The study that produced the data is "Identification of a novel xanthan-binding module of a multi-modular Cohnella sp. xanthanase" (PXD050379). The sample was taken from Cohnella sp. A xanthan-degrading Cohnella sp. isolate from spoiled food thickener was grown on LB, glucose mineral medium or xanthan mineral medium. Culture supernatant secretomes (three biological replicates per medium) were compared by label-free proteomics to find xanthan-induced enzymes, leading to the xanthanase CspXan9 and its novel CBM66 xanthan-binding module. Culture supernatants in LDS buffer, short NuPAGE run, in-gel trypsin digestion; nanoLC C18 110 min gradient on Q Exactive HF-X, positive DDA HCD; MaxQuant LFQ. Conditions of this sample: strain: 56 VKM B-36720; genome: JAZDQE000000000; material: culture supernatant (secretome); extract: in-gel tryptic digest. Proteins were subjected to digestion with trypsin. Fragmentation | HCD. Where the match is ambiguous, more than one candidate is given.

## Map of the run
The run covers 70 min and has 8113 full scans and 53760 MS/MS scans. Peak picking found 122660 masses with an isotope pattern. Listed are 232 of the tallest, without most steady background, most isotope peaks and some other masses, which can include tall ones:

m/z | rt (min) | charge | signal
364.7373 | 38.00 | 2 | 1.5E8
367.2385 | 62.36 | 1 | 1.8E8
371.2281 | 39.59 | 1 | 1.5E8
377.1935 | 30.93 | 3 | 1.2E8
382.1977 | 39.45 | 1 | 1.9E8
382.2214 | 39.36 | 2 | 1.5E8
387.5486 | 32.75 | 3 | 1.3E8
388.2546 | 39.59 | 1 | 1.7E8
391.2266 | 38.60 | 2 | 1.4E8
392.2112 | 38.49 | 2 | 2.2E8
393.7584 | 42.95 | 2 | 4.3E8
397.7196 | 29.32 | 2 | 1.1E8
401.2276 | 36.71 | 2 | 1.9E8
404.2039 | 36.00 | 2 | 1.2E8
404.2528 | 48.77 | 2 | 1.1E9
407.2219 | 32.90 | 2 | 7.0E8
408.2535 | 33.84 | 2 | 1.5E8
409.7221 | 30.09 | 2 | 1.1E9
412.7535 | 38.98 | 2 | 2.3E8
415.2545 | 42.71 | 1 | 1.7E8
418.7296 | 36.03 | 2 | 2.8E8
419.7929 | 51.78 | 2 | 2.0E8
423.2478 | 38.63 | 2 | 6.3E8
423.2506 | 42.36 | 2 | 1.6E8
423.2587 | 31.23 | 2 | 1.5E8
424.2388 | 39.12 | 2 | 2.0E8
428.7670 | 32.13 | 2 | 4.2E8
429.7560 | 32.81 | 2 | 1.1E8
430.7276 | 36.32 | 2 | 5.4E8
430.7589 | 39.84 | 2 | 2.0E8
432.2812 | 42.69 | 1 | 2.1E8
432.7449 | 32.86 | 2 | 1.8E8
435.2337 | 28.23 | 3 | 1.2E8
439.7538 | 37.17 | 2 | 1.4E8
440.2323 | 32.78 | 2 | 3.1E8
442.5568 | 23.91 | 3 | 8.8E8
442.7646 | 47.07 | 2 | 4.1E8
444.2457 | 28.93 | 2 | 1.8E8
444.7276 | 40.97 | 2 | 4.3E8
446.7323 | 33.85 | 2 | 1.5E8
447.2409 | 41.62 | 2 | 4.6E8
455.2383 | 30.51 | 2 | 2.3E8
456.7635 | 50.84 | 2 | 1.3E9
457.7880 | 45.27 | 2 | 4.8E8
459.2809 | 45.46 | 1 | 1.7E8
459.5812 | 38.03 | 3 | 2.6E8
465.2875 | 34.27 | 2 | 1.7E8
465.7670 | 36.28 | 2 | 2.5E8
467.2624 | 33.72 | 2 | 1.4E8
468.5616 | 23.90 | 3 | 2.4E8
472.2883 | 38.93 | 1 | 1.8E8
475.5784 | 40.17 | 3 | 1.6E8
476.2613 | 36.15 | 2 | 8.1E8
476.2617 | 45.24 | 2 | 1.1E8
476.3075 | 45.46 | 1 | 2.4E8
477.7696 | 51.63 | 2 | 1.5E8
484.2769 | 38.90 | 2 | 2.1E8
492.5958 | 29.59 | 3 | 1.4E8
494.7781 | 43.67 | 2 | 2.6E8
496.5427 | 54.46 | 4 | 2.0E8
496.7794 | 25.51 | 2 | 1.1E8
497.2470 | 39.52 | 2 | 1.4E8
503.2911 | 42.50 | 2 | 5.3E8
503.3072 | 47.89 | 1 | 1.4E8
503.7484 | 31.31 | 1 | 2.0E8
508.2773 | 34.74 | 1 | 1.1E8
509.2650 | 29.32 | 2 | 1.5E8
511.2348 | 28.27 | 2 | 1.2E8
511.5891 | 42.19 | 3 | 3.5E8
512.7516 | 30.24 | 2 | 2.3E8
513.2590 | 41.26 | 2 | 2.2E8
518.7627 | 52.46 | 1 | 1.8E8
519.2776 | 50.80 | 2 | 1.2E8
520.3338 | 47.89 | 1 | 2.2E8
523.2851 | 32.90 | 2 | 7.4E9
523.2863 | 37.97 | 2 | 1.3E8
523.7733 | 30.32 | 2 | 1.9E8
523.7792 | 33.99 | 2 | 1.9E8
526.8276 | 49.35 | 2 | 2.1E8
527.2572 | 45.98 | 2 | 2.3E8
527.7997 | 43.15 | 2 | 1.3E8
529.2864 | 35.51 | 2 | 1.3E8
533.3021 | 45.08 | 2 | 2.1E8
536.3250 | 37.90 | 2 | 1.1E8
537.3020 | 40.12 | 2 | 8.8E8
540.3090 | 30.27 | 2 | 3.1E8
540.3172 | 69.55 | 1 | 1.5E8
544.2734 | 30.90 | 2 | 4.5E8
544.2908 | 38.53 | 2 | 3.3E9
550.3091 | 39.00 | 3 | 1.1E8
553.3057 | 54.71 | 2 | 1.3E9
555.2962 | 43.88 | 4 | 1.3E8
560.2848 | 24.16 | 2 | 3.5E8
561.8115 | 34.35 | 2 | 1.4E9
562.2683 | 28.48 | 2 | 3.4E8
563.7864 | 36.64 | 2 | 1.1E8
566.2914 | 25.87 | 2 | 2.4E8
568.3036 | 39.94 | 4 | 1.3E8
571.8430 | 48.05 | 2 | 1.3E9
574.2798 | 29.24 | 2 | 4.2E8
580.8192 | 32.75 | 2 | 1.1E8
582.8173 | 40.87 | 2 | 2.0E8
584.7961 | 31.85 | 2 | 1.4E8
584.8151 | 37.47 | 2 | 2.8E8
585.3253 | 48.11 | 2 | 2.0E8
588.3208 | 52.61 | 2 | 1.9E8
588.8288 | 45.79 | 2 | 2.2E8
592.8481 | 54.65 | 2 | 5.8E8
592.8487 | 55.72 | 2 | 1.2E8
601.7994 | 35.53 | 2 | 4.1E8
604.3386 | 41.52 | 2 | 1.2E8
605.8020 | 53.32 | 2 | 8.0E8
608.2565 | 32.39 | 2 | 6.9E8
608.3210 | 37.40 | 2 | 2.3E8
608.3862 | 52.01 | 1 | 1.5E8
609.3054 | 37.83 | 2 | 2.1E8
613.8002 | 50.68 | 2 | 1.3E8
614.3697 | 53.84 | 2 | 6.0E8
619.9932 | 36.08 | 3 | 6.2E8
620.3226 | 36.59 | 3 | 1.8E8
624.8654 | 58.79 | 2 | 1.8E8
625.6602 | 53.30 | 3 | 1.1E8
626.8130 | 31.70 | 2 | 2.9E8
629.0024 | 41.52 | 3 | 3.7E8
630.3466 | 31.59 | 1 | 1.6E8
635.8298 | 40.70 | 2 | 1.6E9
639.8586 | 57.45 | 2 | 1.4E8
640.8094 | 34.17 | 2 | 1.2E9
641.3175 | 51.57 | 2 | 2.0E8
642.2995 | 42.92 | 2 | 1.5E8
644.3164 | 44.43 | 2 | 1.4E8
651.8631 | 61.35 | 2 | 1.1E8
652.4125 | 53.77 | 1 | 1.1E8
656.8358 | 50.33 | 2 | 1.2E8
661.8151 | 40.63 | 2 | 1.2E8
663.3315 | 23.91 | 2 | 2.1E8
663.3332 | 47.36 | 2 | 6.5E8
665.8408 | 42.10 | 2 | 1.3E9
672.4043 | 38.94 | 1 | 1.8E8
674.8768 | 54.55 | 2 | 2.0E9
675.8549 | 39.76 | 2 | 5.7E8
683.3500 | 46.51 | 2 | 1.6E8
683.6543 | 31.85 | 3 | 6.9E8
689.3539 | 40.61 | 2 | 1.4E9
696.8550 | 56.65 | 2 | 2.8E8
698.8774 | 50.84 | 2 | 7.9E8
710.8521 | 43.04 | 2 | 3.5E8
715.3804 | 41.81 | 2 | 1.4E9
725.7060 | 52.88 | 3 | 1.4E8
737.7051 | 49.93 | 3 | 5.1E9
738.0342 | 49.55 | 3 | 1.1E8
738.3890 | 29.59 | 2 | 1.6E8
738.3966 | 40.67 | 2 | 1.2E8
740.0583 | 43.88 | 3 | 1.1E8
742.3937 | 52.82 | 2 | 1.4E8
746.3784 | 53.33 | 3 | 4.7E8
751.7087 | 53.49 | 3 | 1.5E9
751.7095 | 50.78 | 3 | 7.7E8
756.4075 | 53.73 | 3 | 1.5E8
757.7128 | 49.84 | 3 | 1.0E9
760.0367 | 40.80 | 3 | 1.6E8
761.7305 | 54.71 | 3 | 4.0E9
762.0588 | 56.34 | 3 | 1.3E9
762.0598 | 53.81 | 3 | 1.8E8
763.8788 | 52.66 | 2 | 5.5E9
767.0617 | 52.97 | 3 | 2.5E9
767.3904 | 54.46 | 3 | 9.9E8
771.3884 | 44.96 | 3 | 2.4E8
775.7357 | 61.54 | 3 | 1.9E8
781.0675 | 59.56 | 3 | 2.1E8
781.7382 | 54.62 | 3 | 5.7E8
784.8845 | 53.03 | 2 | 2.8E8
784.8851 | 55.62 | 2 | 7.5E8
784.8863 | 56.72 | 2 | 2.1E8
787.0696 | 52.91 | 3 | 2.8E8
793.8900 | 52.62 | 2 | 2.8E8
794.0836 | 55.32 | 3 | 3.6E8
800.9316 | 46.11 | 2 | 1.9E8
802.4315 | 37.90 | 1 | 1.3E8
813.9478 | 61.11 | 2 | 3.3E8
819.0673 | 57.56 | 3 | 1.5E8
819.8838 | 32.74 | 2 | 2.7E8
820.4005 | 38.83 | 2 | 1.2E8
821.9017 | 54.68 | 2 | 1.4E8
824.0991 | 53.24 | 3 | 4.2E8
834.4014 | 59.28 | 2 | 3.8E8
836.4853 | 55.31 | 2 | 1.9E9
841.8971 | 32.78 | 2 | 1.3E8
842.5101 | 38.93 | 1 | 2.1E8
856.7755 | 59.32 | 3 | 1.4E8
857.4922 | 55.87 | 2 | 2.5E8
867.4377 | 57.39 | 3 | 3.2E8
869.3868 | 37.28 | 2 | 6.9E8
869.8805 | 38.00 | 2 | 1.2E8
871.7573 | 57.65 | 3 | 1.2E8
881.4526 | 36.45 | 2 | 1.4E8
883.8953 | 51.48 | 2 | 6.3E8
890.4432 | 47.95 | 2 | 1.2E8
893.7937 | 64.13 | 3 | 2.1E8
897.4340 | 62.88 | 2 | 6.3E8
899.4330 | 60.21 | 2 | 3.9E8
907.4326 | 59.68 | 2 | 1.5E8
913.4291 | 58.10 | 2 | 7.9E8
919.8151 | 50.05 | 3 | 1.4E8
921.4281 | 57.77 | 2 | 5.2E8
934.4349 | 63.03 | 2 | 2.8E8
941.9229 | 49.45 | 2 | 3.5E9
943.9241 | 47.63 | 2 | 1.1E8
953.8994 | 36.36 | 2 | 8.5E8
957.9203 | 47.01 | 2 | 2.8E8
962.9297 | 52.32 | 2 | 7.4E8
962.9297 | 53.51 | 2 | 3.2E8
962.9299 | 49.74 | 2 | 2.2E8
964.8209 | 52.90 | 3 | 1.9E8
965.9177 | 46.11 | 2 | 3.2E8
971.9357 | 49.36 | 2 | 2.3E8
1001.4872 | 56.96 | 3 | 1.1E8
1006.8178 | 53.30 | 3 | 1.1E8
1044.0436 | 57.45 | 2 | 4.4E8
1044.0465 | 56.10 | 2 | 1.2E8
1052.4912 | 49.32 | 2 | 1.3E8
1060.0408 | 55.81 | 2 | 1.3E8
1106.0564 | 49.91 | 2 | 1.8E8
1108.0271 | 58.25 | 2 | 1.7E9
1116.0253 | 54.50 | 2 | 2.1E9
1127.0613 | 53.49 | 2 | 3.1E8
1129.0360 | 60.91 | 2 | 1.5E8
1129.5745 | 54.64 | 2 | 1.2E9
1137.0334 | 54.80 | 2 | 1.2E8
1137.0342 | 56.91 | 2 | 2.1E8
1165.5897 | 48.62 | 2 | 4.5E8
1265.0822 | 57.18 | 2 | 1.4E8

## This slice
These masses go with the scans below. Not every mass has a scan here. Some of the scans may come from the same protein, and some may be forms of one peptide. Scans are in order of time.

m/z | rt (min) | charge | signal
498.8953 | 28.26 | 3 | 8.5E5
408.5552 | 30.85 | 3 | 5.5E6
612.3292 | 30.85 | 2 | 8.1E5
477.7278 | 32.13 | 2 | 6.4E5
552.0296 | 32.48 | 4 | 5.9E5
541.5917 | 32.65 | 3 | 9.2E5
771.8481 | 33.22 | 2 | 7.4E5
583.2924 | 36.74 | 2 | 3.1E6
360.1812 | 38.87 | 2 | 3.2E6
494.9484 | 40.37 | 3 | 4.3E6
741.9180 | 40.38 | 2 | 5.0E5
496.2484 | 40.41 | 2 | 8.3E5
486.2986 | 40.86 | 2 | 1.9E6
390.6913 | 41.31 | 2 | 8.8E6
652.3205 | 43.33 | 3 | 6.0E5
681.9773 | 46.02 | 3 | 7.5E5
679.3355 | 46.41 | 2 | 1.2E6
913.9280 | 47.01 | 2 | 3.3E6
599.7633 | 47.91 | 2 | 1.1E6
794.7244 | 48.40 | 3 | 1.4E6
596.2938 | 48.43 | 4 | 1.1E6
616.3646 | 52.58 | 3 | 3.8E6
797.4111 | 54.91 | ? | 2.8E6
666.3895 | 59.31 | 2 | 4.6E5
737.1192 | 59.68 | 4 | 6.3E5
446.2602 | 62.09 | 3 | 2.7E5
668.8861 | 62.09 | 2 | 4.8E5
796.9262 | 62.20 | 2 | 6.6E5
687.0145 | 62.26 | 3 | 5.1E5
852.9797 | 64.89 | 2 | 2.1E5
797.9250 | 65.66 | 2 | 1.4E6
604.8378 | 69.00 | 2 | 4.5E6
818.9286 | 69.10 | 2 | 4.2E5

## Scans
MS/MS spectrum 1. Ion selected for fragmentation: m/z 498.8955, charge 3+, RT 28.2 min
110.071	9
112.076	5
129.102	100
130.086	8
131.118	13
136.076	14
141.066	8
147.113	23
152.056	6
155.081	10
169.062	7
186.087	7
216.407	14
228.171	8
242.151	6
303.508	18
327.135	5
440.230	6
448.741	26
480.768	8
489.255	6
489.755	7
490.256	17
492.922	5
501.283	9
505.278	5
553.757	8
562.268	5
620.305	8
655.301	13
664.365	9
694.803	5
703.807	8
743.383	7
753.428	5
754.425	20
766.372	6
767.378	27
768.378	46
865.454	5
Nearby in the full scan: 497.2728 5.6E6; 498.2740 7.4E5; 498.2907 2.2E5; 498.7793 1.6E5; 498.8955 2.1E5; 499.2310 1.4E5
Call: ANGEQDHQNPWAK (confidence 0.90)
From: 2-oxoglutarate dehydrogenase E1 component (odhA, A0ABT6TET2, Cohnella hashimotonis)
Ions assigned:
129.102	y1-H2O
147.113	y1
655.301	y11(2+)
110.071	imm. H
501.283	y4
703.807	y12-NH3(2+)
130.086	y1-NH3
553.757	y9-NH3(2+)
186.087	b2
743.383	y6
169.062	b2-NH3
562.268	y9(2+)

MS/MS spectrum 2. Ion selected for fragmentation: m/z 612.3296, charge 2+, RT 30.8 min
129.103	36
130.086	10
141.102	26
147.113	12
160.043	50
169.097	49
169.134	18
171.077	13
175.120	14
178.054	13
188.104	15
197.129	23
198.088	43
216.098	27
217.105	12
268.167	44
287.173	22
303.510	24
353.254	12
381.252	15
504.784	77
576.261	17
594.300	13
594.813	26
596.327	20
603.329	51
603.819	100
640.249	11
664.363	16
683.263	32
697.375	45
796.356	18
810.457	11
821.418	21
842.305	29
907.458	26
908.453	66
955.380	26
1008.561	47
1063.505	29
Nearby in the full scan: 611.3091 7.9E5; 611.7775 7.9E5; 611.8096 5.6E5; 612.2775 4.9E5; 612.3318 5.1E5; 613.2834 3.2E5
Call: QSPTLTHNLGR (confidence 0.99)
From: 2-oxoglutarate dehydrogenase E1 component (odhA, A0ABT6TET2, Cohnella hashimotonis)
Ions assigned:
603.819	precursor-NH3(2+)
504.784	y9(2+)
603.329	precursor-H2O(2+)
1008.561	y9
697.375	y6
198.088	b2-H2O
216.098	b2
596.327	y5
188.104	a2
175.120	y1
810.457	y7

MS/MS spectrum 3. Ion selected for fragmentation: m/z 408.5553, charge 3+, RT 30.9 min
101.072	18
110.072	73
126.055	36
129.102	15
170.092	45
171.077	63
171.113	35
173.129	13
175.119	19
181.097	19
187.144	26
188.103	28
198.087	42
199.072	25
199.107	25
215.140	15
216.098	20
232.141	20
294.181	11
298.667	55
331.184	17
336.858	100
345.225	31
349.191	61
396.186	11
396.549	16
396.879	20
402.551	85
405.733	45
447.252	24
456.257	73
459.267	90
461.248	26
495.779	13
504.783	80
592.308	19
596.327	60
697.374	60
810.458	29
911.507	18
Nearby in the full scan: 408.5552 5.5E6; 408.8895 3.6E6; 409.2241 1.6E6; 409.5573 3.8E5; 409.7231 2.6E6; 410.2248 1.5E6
Same neutral mass as scan 2, in a different charge state and at about the same time. Recurring here: that scan's b2, y1, y5, y6, y7 and y9(2+).
Call: QSPTLTHNLGR (confidence 0.99)
From: 2-oxoglutarate dehydrogenase E1 component (odhA, A0ABT6TET2, Cohnella hashimotonis)
Ions assigned:
336.858	y9(3+)
459.267	y4
402.551	precursor-H2O(3+)
504.783	y9(2+)
110.072	imm. H
456.257	y8(2+)
349.191	y6(2+)
697.374	y6
596.327	y5
298.667	y5(2+)
405.733	y7(2+)
198.087	b2-H2O
171.113	int. LG
345.225	y3
810.458	y7
188.103	a2
187.144	int. TL-CO
199.107	int. PT
199.072	b2-NH3
447.252	y8-H2O(2+)
232.141	y2
216.098	b2
181.097	int. PT-H2O
175.119	y1
911.507	y8
101.072	a1
215.140	int. TL
495.779	y9-H2O(2+)
396.186	b4-H2O

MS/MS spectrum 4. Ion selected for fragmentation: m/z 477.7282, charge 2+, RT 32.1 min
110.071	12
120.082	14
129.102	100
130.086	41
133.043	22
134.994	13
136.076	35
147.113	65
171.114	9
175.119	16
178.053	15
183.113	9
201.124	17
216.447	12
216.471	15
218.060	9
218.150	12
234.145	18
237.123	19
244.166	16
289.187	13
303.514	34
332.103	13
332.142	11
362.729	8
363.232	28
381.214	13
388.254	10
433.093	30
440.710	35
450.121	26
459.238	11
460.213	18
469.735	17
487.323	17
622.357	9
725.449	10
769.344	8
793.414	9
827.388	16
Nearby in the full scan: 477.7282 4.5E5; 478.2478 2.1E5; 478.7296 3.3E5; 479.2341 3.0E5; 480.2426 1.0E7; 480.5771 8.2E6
Call: C(+57.02)GNIQFSK at M+1 (confidence 0.90)
From: Acetyl-coenzyme A carboxylase carboxyl transferase subunit beta (accD, A0ABT6TE13, Cohnella hashimotonis)
Ions assigned:
129.102	y1-H2O
147.113	y1
130.086	y1-NH3
133.043	a1
234.145	y2
120.082	imm. F
332.103	b3
381.214	y3
793.414	y7
218.060	b2
622.357	y5

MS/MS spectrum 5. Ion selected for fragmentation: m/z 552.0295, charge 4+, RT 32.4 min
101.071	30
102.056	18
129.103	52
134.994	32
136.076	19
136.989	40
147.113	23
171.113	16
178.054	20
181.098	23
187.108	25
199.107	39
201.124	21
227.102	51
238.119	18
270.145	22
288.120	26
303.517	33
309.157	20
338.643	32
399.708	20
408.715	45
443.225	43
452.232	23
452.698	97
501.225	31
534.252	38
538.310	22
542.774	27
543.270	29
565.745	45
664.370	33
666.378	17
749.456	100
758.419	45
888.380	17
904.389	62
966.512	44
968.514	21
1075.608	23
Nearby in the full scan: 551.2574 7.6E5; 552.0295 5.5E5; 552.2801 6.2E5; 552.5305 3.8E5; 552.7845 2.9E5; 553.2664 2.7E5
Call: HGHNETLDPEPTQPTVYK(+14.02)K (confidence 0.35)
From: 2-oxoglutarate dehydrogenase E1 component (odhA, A0ABT6TET2, Cohnella hashimotonis), if the peptide is right
Ions assigned:
749.456	y6
452.698	b8(2+)
904.389	b8
129.103	y1-H2O
565.745	b10(2+)
338.643	b6(2+)
501.225	b9(2+)
101.071	imm. Q
288.120	b5(2+)
147.113	y1
1075.608	y9
538.310	y9(2+)
136.076	imm. Y
102.056	imm. E

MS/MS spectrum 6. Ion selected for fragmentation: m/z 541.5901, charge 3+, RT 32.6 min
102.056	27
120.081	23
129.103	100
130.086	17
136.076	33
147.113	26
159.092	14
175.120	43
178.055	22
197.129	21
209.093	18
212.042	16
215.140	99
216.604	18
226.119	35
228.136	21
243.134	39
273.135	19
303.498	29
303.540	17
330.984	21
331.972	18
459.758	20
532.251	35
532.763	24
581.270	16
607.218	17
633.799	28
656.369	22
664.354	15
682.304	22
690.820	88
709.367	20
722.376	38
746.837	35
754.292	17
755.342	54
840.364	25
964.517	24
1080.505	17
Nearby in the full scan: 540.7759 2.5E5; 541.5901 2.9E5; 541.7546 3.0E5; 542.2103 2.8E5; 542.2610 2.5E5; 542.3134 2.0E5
Call: LENWQQDKQYDR (confidence 0.99)
From: HPr kinase/phosphorylase (hprK, A0ABT6TPQ3, Cohnella hashimotonis)
Ions assigned:
215.140	a2
690.820	y10(2+)
755.342	y11(2+)
175.120	y1
243.134	b2
532.251	y8-NH3(2+)
136.076	imm. Y
633.799	y9(2+)
102.056	imm. E
682.304	y10-NH3(2+)
709.367	y5
1080.505	y8
581.270	y4
159.092	imm. W

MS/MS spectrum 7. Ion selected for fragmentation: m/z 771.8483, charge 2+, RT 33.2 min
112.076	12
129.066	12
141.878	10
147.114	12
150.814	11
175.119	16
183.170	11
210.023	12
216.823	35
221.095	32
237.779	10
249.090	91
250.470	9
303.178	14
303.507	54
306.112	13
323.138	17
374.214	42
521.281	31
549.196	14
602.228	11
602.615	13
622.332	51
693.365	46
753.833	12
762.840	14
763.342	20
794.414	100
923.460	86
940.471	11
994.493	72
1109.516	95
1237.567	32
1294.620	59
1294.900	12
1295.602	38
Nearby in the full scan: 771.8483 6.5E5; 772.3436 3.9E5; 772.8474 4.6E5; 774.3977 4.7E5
Call: M(+15.99)TGQDAETATFAQR (confidence 0.99)
From: 2-oxoglutarate dehydrogenase E1 component (odhA, A0ABT6TET2, Cohnella hashimotonis)
Ions assigned:
794.414	y7
1109.516	y10
249.090	b2
923.460	y8
994.493	y9
1294.620	y12
622.332	y5
693.365	y6
374.214	y3
1237.567	y11
221.095	a2
521.281	y4
763.342	precursor-NH3(2+)
175.119	y1
303.178	y2
549.196	b5
762.840	precursor-H2O(2+)
306.112	b3
602.228	b6-H2O

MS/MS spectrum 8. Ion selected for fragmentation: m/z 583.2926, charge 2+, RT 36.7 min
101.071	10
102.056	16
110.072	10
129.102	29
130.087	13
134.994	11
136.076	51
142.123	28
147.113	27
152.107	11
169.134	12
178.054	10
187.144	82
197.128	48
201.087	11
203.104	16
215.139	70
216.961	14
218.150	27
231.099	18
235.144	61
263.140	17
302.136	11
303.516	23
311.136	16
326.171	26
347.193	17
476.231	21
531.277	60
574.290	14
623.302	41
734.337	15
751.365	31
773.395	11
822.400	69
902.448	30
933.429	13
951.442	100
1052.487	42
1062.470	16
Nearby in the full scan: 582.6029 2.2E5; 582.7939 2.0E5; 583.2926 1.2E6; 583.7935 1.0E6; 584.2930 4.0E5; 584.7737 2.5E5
Call: LTEAQFEEAK (confidence 0.99)
From: 2-oxoglutarate dehydrogenase E1 component (odhA, A0ABT6TET2, Cohnella hashimotonis)
Ions assigned:
951.442	y8
187.144	a2
215.139	b2
822.400	y7
197.128	b2-H2O
1052.487	y9
623.302	y5
751.365	y6
129.102	y1-H2O
147.113	y1
218.150	y2
326.171	b3-H2O
476.231	y4
231.099	int. TE
347.193	y3
102.056	imm. E
203.104	int. TE-CO
734.337	y6-NH3
574.290	precursor-H2O(2+)
933.429	y8-H2O
130.087	y1-NH3
302.136	int. TEA
201.087	int. EA
101.071	imm. Q

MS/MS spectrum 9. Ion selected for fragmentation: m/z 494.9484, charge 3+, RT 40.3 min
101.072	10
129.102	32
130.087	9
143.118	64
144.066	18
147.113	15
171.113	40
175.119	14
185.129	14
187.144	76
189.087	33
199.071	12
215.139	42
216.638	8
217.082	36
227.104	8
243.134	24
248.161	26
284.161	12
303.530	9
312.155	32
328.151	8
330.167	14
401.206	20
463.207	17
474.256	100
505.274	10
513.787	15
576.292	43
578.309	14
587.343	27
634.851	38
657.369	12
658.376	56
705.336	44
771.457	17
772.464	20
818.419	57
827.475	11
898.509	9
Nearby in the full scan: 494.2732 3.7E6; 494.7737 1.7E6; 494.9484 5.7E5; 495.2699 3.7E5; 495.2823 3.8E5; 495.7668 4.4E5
Call: not identified

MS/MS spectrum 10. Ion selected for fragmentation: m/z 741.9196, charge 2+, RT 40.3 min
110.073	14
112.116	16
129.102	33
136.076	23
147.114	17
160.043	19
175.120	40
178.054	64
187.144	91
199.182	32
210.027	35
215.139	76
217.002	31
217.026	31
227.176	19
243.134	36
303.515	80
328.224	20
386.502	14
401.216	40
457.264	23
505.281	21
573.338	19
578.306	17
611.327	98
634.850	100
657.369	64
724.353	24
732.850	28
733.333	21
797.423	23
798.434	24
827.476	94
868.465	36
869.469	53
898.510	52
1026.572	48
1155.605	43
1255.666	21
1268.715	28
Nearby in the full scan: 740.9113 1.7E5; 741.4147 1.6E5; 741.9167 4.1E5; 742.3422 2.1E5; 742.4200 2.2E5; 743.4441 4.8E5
Call: no reliable match

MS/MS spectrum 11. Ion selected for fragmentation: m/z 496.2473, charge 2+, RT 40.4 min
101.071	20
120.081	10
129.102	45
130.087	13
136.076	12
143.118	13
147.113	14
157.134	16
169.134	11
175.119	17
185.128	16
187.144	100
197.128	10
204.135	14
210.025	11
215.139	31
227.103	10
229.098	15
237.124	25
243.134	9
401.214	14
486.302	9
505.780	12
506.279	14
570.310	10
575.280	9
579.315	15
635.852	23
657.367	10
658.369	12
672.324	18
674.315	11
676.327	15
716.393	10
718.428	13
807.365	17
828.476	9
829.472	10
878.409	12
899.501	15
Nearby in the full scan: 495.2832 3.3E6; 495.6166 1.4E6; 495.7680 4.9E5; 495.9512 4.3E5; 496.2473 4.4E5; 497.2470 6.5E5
Call: IAMTLDDGR (confidence 0.99)
From: Acetyl-coenzyme A carboxylase carboxyl transferase subunit beta (accD, A0ABT6TE13, Cohnella hashimotonis)
Ions assigned:
807.365	y7
175.119	y1
185.128	b2
157.134	a2
676.327	y6
878.409	y8
575.280	y5

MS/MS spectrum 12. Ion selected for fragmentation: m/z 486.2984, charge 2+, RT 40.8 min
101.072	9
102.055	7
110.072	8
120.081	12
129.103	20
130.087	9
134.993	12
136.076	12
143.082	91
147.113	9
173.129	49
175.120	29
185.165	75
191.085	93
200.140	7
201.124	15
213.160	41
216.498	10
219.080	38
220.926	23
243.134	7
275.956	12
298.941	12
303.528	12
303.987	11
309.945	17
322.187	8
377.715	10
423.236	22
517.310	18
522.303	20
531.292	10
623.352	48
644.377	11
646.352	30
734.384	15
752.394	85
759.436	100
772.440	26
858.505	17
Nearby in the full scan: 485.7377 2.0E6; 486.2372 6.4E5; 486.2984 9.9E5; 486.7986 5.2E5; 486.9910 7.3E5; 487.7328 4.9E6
Call: IVIEQTIR (confidence 0.99)
From: Acetyl-coenzyme A carboxylase carboxyl transferase subunit beta (accD, A0ABT6TE13, Cohnella hashimotonis)
Ions assigned:
759.436	y6
185.165	a2
213.160	b2
646.352	y5
175.120	y1
517.310	y4
858.505	y7
101.072	imm. Q
102.055	imm. E

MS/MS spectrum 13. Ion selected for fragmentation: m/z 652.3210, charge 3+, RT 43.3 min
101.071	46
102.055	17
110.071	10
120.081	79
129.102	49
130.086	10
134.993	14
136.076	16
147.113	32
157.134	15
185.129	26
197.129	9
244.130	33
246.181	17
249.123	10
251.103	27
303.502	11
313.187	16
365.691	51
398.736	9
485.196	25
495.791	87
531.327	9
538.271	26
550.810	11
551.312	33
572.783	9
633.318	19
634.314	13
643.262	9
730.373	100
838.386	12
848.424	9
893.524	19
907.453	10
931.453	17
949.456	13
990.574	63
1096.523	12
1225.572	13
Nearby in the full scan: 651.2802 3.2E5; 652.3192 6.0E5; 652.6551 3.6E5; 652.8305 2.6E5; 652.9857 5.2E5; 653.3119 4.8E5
Call: KSPTE(+14.02)GSFTFEPGGTGDVK (confidence 0.35)
From: 2-oxoglutarate dehydrogenase E1 component (odhA, A0ABT6TET2, Cohnella hashimotonis), if the peptide is right
Ions assigned:
730.373	y8
120.081	imm. F
365.691	y8(2+)
129.102	y1-H2O
147.113	y1
485.196	int. PGGTGD
633.318	y7
102.055	imm. E
246.181	y2
931.453	b9-H2O
313.187	b3
1225.572	b11
949.456	b9
1096.523	b10
130.086	y1-NH3
848.424	b8

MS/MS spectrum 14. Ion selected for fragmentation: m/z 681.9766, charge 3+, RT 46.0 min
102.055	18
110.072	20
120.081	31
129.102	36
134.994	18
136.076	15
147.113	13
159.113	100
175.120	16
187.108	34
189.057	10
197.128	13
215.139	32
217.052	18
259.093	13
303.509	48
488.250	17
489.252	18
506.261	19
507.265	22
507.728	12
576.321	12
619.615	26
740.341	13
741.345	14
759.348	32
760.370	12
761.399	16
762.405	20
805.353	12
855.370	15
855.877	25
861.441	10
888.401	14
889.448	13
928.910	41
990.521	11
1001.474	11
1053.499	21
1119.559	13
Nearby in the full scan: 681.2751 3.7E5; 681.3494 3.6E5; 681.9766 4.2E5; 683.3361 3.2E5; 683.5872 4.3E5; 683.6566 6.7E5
Call: SVFDDHGFHIEPEEQEK at M+1 (confidence 0.90)
From: Cytochrome c oxidase subunit 1 (ctaD, A0ABT6TQA1, Cohnella hashimotonis)
Ions assigned:
159.113	a2
928.910	y15(2+)
129.102	y1-H2O
187.108	b2
759.348	y6
120.081	imm. F
855.877	y14(2+) 13C
110.072	imm. H
102.055	imm. E
855.370	y14(2+)
741.345	y6-H2O
888.401	y7
740.341	y12(2+)
147.113	y1
1001.474	y8

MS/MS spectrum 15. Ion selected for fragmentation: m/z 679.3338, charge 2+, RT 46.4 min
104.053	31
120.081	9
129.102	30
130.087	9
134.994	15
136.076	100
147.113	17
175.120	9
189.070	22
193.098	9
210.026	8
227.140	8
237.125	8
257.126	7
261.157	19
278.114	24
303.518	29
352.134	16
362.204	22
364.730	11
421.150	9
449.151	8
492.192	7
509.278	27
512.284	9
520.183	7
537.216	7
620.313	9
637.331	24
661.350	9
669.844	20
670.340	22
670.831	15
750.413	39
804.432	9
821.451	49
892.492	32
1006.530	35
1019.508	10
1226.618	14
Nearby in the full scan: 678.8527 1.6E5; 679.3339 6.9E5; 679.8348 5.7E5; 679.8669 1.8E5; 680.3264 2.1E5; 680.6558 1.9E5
Call: MGYNAALQFTNK (confidence 0.99)
From: HPr kinase/phosphorylase (hprK, A0ABT6TPQ3, Cohnella hashimotonis)
Ions assigned:
136.076	imm. Y
821.451	y7
750.413	y6
1006.530	y9
892.492	y8
104.053	imm. M
129.102	y1-H2O
509.278	y4
637.331	y5
278.114	int. YN
189.070	b2
362.204	y3
261.157	y2
147.113	y1
352.134	b3
670.831	precursor-NH3(2+)
1226.618	y11
130.087	y1-NH3
804.432	y7-NH3
120.081	imm. F
620.313	y5-NH3
449.151	b4-NH3
257.126	int. NAA
537.216	b5
520.183	b5-NH3

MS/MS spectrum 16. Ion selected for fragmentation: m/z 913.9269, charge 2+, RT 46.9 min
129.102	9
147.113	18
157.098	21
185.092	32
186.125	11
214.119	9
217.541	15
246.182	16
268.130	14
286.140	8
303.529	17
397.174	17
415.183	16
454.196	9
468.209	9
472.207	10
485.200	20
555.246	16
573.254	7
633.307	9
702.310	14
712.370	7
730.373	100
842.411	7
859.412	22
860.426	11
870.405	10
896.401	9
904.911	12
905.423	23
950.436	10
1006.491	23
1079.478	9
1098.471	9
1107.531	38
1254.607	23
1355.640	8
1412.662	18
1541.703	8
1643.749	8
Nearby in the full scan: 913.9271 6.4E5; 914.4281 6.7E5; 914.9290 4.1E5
Call: no peptide assigned

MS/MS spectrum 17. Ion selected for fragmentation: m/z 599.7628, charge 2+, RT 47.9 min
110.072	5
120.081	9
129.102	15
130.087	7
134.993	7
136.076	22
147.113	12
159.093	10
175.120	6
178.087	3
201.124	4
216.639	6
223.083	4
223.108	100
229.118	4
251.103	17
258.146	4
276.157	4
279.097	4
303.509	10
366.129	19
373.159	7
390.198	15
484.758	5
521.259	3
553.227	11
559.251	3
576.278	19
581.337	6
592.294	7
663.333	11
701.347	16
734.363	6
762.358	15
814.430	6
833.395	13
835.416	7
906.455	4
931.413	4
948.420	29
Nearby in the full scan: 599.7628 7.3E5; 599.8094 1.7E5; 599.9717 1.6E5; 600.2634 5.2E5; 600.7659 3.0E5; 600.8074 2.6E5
Call: SYDAWWNEK (confidence 0.99)
From: Cytochrome c oxidase subunit 1 (ctaD, A0ABT6TQA1, Cohnella hashimotonis)
Ions assigned:
223.108	a2
948.420	y7
136.076	imm. Y
366.129	b3
576.278	y4
251.103	b2
129.102	y1-H2O
762.358	y5
390.198	y3
833.395	y6
147.113	y1
159.093	imm. W
130.087	y1-NH3
279.097	int. YD
258.146	y2-H2O
276.157	y2
559.251	y4-NH3

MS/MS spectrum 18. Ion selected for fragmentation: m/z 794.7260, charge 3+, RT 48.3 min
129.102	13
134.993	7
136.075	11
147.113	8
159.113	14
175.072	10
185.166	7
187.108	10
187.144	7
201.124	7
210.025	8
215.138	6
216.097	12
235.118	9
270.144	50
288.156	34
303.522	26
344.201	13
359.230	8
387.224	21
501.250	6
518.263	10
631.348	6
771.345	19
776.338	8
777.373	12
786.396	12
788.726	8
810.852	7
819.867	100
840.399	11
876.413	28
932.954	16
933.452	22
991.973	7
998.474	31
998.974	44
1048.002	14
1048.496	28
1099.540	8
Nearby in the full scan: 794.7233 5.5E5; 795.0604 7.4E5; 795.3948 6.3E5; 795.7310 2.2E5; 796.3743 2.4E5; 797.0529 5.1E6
Call: SSLVMLLPHSYEGQGPEHSSAR (confidence 0.90)
From: 2-oxoglutarate dehydrogenase E1 component (odhA, A0ABT6TET2, Cohnella hashimotonis)
Ions assigned:
819.867	y15(2+)
270.144	b3-H2O
998.974	y18(2+) 13C
288.156	b3
998.474	y18(2+)
876.413	y16(2+)
1048.496	y19(2+) 13C
933.452	y17(2+) 13C
387.224	b4
771.345	y14(2+)
932.954	y17(2+)
1048.002	y19(2+)
344.201	int. LVM
840.399	y8
136.075	imm. Y
518.263	b5
175.072	b2
235.118	int. PH
788.726	precursor-H2O(3+)
359.230	a4
810.852	y15-H2O(2+)
201.124	int. SL
631.348	b6

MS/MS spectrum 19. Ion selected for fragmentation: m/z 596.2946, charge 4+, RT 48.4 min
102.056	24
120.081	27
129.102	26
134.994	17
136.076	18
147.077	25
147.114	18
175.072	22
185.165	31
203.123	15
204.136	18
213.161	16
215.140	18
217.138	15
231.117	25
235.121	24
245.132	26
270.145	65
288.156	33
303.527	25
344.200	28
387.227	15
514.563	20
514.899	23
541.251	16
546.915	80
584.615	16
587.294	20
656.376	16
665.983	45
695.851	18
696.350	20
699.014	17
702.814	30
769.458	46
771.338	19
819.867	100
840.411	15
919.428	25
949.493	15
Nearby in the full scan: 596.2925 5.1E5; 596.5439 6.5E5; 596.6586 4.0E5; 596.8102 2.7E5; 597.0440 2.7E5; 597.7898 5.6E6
Same neutral mass as scan 18, at another charge and at about the same time. The peaks in common include scan 18's b2, b3, b4, y8, y14(2+) and y15(2+).
Call: SSLVMLLPHSYEGQGPEHSSAR (confidence 0.90)
From: 2-oxoglutarate dehydrogenase E1 component (odhA, A0ABT6TET2, Cohnella hashimotonis)
Ions assigned:
819.867	y15(2+)
546.915	y15(3+)
270.145	b3-H2O
665.983	y18(3+)
288.156	b3
185.165	int. LV-CO
702.814	y13(2+)
344.200	int. LVM
245.132	int. ML
147.077	a2
231.117	int. VM
102.056	imm. E
235.121	int. PH
514.899	y14(3+) 13C
175.072	b2
514.563	y14(3+)
771.338	y14(2+)
136.076	imm. Y
699.014	y19(3+)
584.615	y16(3+)
213.161	int. LV
840.411	y8
217.138	int. ML-CO
203.123	int. VM-CO
387.227	b4

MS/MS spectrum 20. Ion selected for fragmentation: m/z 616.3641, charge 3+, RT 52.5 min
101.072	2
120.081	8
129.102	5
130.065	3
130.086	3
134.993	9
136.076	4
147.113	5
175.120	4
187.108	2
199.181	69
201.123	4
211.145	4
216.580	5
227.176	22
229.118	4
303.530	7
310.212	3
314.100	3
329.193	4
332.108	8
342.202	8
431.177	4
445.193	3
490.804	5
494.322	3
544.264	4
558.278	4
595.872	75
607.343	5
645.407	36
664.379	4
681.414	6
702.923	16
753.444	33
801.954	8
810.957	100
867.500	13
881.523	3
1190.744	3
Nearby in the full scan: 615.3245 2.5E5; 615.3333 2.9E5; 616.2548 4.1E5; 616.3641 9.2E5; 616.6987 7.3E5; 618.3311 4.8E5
Call: IIDTDVPLVTVPVRPGR (confidence 0.99)
From: HPr kinase/phosphorylase (hprK, A0ABT6TPQ3, Cohnella hashimotonis)
Ions assigned:
810.957	y15(2+)
595.872	y11(2+)
199.181	a2
645.407	y12(2+)
753.444	y14(2+)
227.176	b2
702.923	y13(2+)
867.500	y16(2+)
332.108	int. DTD
801.954	y15-H2O(2+)
342.202	b3
681.414	y6
490.804	y9(2+)
431.177	int. DTDV
175.120	y1
329.193	y3
201.123	int. VT
558.278	b5
229.118	int. ID
211.145	int. PL
881.523	y8
445.193	int. IDTD
1190.744	y11
314.100	int. DTD-H2O
310.212	int. VPL

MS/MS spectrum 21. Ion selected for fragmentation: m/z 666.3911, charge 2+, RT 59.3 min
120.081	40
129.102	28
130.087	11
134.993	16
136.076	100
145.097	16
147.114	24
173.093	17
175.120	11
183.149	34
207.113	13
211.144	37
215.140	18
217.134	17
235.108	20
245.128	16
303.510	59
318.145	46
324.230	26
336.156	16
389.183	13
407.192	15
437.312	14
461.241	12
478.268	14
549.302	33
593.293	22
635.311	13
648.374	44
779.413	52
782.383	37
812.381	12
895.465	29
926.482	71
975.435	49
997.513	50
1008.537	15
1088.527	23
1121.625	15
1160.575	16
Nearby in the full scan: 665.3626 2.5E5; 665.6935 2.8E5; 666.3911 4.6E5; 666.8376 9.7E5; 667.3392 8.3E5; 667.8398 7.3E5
Call: LPLLLFSTSGGAR (confidence 0.99)
From: Acetyl-coenzyme A carboxylase carboxyl transferase subunit beta (accD, A0ABT6TE13, Cohnella hashimotonis)
Ions assigned:
318.145	int. FST-H2O
120.081	imm. F
782.383	y8
211.144	b2
183.149	a2
895.465	y9
324.230	b3
336.156	int. FST
1008.537	y10
1121.625	y11
437.312	b4
635.311	y7
175.120	y1

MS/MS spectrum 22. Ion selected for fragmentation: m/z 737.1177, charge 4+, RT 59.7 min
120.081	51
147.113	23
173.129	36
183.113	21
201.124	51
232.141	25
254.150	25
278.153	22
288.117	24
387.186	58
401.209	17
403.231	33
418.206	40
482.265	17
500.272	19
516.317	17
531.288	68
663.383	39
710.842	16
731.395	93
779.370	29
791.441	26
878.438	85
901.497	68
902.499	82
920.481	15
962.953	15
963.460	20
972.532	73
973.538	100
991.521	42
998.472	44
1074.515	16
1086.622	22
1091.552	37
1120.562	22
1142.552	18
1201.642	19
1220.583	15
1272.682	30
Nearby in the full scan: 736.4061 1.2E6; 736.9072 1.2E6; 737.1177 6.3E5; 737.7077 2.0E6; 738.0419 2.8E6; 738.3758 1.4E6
Call: ASALNDGEKVDWSHAETLAFASILADGR at M+1 (confidence 0.60)
From: 2-oxoglutarate dehydrogenase E1 component (odhA, A0ABT6TET2, Cohnella hashimotonis), if the peptide is right
Ions assigned:
731.395	y7
531.288	y5
120.081	imm. F
998.472	b19(2+)
418.206	y4
403.231	int. LAFA
232.141	y2
963.460	b18(2+) 13C
962.953	b18(2+)

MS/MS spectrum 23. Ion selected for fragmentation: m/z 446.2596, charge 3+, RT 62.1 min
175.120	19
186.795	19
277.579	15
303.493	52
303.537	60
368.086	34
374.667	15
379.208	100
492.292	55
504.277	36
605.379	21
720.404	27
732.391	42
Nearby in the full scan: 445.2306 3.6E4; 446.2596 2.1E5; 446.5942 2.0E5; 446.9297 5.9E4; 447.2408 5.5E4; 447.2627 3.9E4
Call: KDFLIDLIGFR (confidence 0.99)
From: 2-oxoglutarate dehydrogenase E1 component (odhA, A0ABT6TET2, Cohnella hashimotonis)
Ions assigned:
379.208	y3
492.292	y4
732.391	b6
504.277	b4
720.404	y6
605.379	y5
175.120	y1

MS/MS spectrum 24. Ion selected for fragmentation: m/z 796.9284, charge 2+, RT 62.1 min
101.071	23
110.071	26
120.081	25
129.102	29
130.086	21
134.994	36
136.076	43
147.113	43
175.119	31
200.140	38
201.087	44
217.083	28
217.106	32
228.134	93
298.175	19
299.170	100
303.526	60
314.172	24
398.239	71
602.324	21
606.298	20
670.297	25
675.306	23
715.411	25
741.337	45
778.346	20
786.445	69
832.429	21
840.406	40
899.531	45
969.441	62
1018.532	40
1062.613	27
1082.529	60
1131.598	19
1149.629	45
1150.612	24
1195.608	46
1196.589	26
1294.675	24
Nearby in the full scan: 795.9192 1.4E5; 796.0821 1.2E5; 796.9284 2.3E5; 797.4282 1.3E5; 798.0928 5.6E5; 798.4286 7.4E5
Call: NLAVILEVAAM(+15.99)NYR (confidence 0.99)
From: a variant or close relative of HPr kinase/phosphorylase (hprK, A0ABT6TPQ3, Cohnella hashimotonis)
Ions assigned:
299.170	b3
228.134	b2
398.239	b4
969.441	y8
1082.529	y9
1195.608	y10
741.337	y6
136.076	imm. Y
840.406	y7
1018.532	y9-CH4SO
200.140	a2
175.119	y1
670.297	y5
1294.675	y11
606.298	y5-CH4SO

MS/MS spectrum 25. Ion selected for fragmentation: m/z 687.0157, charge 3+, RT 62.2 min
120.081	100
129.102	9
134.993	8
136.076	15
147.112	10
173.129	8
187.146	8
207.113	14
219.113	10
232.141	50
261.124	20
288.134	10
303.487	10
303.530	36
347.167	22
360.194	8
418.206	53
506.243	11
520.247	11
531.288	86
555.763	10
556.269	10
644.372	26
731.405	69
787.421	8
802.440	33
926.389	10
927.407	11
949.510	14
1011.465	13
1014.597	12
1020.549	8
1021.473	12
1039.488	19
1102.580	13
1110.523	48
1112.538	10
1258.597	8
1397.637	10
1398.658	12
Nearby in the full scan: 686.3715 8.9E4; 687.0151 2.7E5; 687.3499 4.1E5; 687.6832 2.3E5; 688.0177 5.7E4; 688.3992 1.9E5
Call: VDWSHAETLAFASILADGR (confidence 0.99)
From: 2-oxoglutarate dehydrogenase E1 component (odhA, A0ABT6TET2, Cohnella hashimotonis)
Ions assigned:
120.081	imm. F
531.288	y5
731.405	y7
418.206	y4
232.141	y2
1110.523	b10
802.440	y8
644.372	y6
347.167	y3
1039.488	b9
949.510	y9
1021.473	b9-H2O
520.247	b9(2+)
1397.637	b13-H2O
556.269	b10(2+) 13C
555.763	b10(2+)
219.113	int. AF
1020.549	y10

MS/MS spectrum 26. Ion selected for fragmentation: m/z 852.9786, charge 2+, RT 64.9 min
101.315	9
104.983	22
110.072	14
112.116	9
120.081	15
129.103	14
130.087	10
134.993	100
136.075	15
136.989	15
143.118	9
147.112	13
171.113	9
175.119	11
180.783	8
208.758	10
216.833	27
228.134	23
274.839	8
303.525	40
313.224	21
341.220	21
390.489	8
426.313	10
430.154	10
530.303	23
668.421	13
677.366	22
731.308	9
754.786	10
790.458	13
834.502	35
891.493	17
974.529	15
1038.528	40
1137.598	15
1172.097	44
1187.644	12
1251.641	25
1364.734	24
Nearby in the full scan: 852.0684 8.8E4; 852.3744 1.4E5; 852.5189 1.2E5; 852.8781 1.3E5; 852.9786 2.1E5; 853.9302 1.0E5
Call: GLGILNVM(+15.99)TLFGAGAVR (confidence 0.99)
From: HPr kinase/phosphorylase (hprK, A0ABT6TPQ3, Cohnella hashimotonis)
Ions assigned:
1038.528	y10
1251.641	y12
1364.734	y13
530.303	y6
228.134	b3
677.366	y7
313.224	a4
341.220	b4
891.493	y9
1137.598	y11
120.081	imm. F
790.458	y8
1187.644	y12-CH4SO
175.119	y1
143.118	a2
171.113	b2

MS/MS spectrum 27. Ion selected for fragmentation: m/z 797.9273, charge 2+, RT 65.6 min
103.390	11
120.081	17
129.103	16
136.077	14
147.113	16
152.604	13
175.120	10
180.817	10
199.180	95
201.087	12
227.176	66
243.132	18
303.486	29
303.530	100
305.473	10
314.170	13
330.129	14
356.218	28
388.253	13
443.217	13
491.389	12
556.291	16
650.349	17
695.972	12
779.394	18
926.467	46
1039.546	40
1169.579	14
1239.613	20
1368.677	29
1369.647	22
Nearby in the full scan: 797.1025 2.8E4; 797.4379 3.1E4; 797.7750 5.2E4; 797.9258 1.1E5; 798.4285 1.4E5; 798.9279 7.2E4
Call: LLEAELFEDFLQK (confidence 0.99)
From: 2-oxoglutarate dehydrogenase E1 component (odhA, A0ABT6TET2, Cohnella hashimotonis)
Ions assigned:
199.180	a2
227.176	b2
926.467	y7
1039.546	y8
1368.677	y11
356.218	b3
1239.613	y10
779.394	y6
243.132	int. LE
120.081	imm. F
650.349	y5
129.103	y1-H2O
556.291	b5
147.113	y1
330.129	int. EAE
443.217	int. LEAE
314.170	int. LEA
388.253	y3
201.087	int. EA

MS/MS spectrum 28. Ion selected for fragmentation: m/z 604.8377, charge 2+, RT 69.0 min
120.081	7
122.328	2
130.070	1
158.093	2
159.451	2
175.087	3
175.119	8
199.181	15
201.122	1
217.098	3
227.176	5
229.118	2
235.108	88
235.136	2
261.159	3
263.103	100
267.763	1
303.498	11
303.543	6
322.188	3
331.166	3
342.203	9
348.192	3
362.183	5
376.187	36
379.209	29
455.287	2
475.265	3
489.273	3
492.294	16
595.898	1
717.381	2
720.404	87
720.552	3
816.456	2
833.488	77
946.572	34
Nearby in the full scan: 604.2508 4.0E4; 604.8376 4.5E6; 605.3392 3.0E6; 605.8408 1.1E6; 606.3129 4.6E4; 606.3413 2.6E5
Relative to scan 23, this peptide measures about 128.10 Da lighter. Recurring here: that scan's y1, y3, y4 and y6. Shifted by that mass: that scan's b4 to 376.187 (b3 here).
Call: DFLIDLIGFR (confidence 0.99)
From: 2-oxoglutarate dehydrogenase E1 component (odhA, A0ABT6TET2, Cohnella hashimotonis)
Ions assigned:
263.103	b2
235.108	a2
720.404	y6
833.488	y7
376.187	b3
946.572	y8
379.209	y3
492.294	y4
199.181	int. LI-CO
342.203	int. LID
175.119	y1
120.081	imm. F
227.176	int. LI
362.183	y3-NH3
322.188	y2
348.192	a3
261.159	int. FL
489.273	b4
475.265	y4-NH3
717.381	b6
158.093	y1-NH3
816.456	y7-NH3
229.118	int. ID
455.287	int. LIDL
201.122	int. ID-CO

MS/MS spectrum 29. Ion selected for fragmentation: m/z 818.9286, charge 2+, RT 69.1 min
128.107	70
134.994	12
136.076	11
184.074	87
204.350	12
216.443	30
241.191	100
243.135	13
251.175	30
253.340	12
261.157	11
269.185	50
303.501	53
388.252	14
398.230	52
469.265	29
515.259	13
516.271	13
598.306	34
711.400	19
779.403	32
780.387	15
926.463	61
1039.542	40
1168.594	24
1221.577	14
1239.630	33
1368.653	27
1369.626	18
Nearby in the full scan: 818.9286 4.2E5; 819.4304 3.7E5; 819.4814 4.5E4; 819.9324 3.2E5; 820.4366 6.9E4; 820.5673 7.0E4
Against scan 27, the neutral mass is about 42.00 Da heavier. Recurring here: scan 27's y3, y6, y7, y8, y10 and y11. Moved by the same mass: that scan's b2 to 269.185, b3 to 398.230, b5 to 598.306.
Call: (+42.01)-LLEAELFEDFLQK (confidence 0.85)
From: 2-oxoglutarate dehydrogenase E1 component (odhA, A0ABT6TET2, Cohnella hashimotonis)
Ions assigned:
241.191	a2
128.107	a1
926.463	y7
398.230	b3
269.185	b2
1039.542	y8
598.306	b5
1239.630	y10
779.403	y6
251.175	b2-H2O
469.265	b4
1368.653	y11
1168.594	y9
711.400	b6
388.252	y3
243.135	int. LE

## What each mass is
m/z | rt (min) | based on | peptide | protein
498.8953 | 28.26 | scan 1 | ANGEQDHQNPWAK | odhA
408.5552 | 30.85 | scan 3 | QSPTLTHNLGR | odhA
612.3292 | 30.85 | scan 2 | QSPTLTHNLGR | odhA
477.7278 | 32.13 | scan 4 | C(+57.02)GNIQFSK at M+1 | accD
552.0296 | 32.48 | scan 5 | HGHNETLDPEPTQPTVYK(+14.02)K (only a guess) | odhA, if the peptide is right
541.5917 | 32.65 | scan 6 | LENWQQDKQYDR | hprK
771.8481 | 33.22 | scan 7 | M(+15.99)TGQDAETATFAQR | odhA
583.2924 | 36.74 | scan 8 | LTEAQFEEAK | odhA
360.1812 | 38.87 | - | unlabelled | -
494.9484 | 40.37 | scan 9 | unlabelled | -
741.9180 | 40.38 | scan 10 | unlabelled | -
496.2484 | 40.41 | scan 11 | IAMTLDDGR | accD
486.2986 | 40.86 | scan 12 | IVIEQTIR | accD
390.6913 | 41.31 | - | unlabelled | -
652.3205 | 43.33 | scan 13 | KSPTE(+14.02)GSFTFEPGGTGDVK (only a guess) | odhA, if the peptide is right
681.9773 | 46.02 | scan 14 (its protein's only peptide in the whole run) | SVFDDHGFHIEPEEQEK at M+1 | ctaD (rests on one peptide)
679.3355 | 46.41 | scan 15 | MGYNAALQFTNK | hprK
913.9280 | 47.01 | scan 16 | unlabelled | -
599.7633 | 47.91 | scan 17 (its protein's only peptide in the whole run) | SYDAWWNEK | ctaD (rests on one peptide)
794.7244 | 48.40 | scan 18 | SSLVMLLPHSYEGQGPEHSSAR | odhA
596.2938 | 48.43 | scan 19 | SSLVMLLPHSYEGQGPEHSSAR | odhA
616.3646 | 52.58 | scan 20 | IIDTDVPLVTVPVRPGR | hprK
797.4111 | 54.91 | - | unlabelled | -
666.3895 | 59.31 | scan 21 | LPLLLFSTSGGAR | accD
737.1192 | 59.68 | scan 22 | ASALNDGEKVDWSHAETLAFASILADGR at M+1 (uncertain) | odhA, if the peptide is right
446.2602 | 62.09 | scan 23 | KDFLIDLIGFR | odhA
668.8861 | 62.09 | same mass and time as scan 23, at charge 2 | KDFLIDLIGFR | odhA
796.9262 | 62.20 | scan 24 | NLAVILEVAAM(+15.99)NYR | a variant or close relative of hprK
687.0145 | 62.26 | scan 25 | VDWSHAETLAFASILADGR | odhA
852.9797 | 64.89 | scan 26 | GLGILNVM(+15.99)TLFGAGAVR | hprK
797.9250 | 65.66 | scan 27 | LLEAELFEDFLQK | odhA
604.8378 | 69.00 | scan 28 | DFLIDLIGFR | odhA
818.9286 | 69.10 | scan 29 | (+42.01)-LLEAELFEDFLQK | odhA

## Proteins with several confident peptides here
- Scans 1, 2, 3, 7, 8, 18, 19, 23, 25, 27, 28 and 29: 9 peptides of 2-oxoglutarate dehydrogenase E1 component (odhA, A0ABT6TET2, Cohnella hashimotonis). These scans cover residues 2-14, 198-210, 455-465, 506-515, 599-617, 621-634, 720-741 and 947-957 of its 957 residues. Scans 5, 13 and 22 may belong here too.
- Scans 4, 11, 12 and 21: 4 peptides of Acetyl-coenzyme A carboxylase carboxyl transferase subunit beta (accD, A0ABT6TE13, Cohnella hashimotonis). These scans cover residues 42-49, 73-81, 163-175 and 240-247 of its 295 residues.
- Scans 6, 15, 20, 24 and 26: 5 peptides of HPr kinase/phosphorylase (hprK, A0ABT6TPQ3, Cohnella hashimotonis) or of its close relatives.
- Scans 14 and 17: 2 peptides of Cytochrome c oxidase subunit 1 (ctaD, A0ABT6TQA1, Cohnella hashimotonis). These scans cover residues 511-519 and 581-597 of its 601 residues.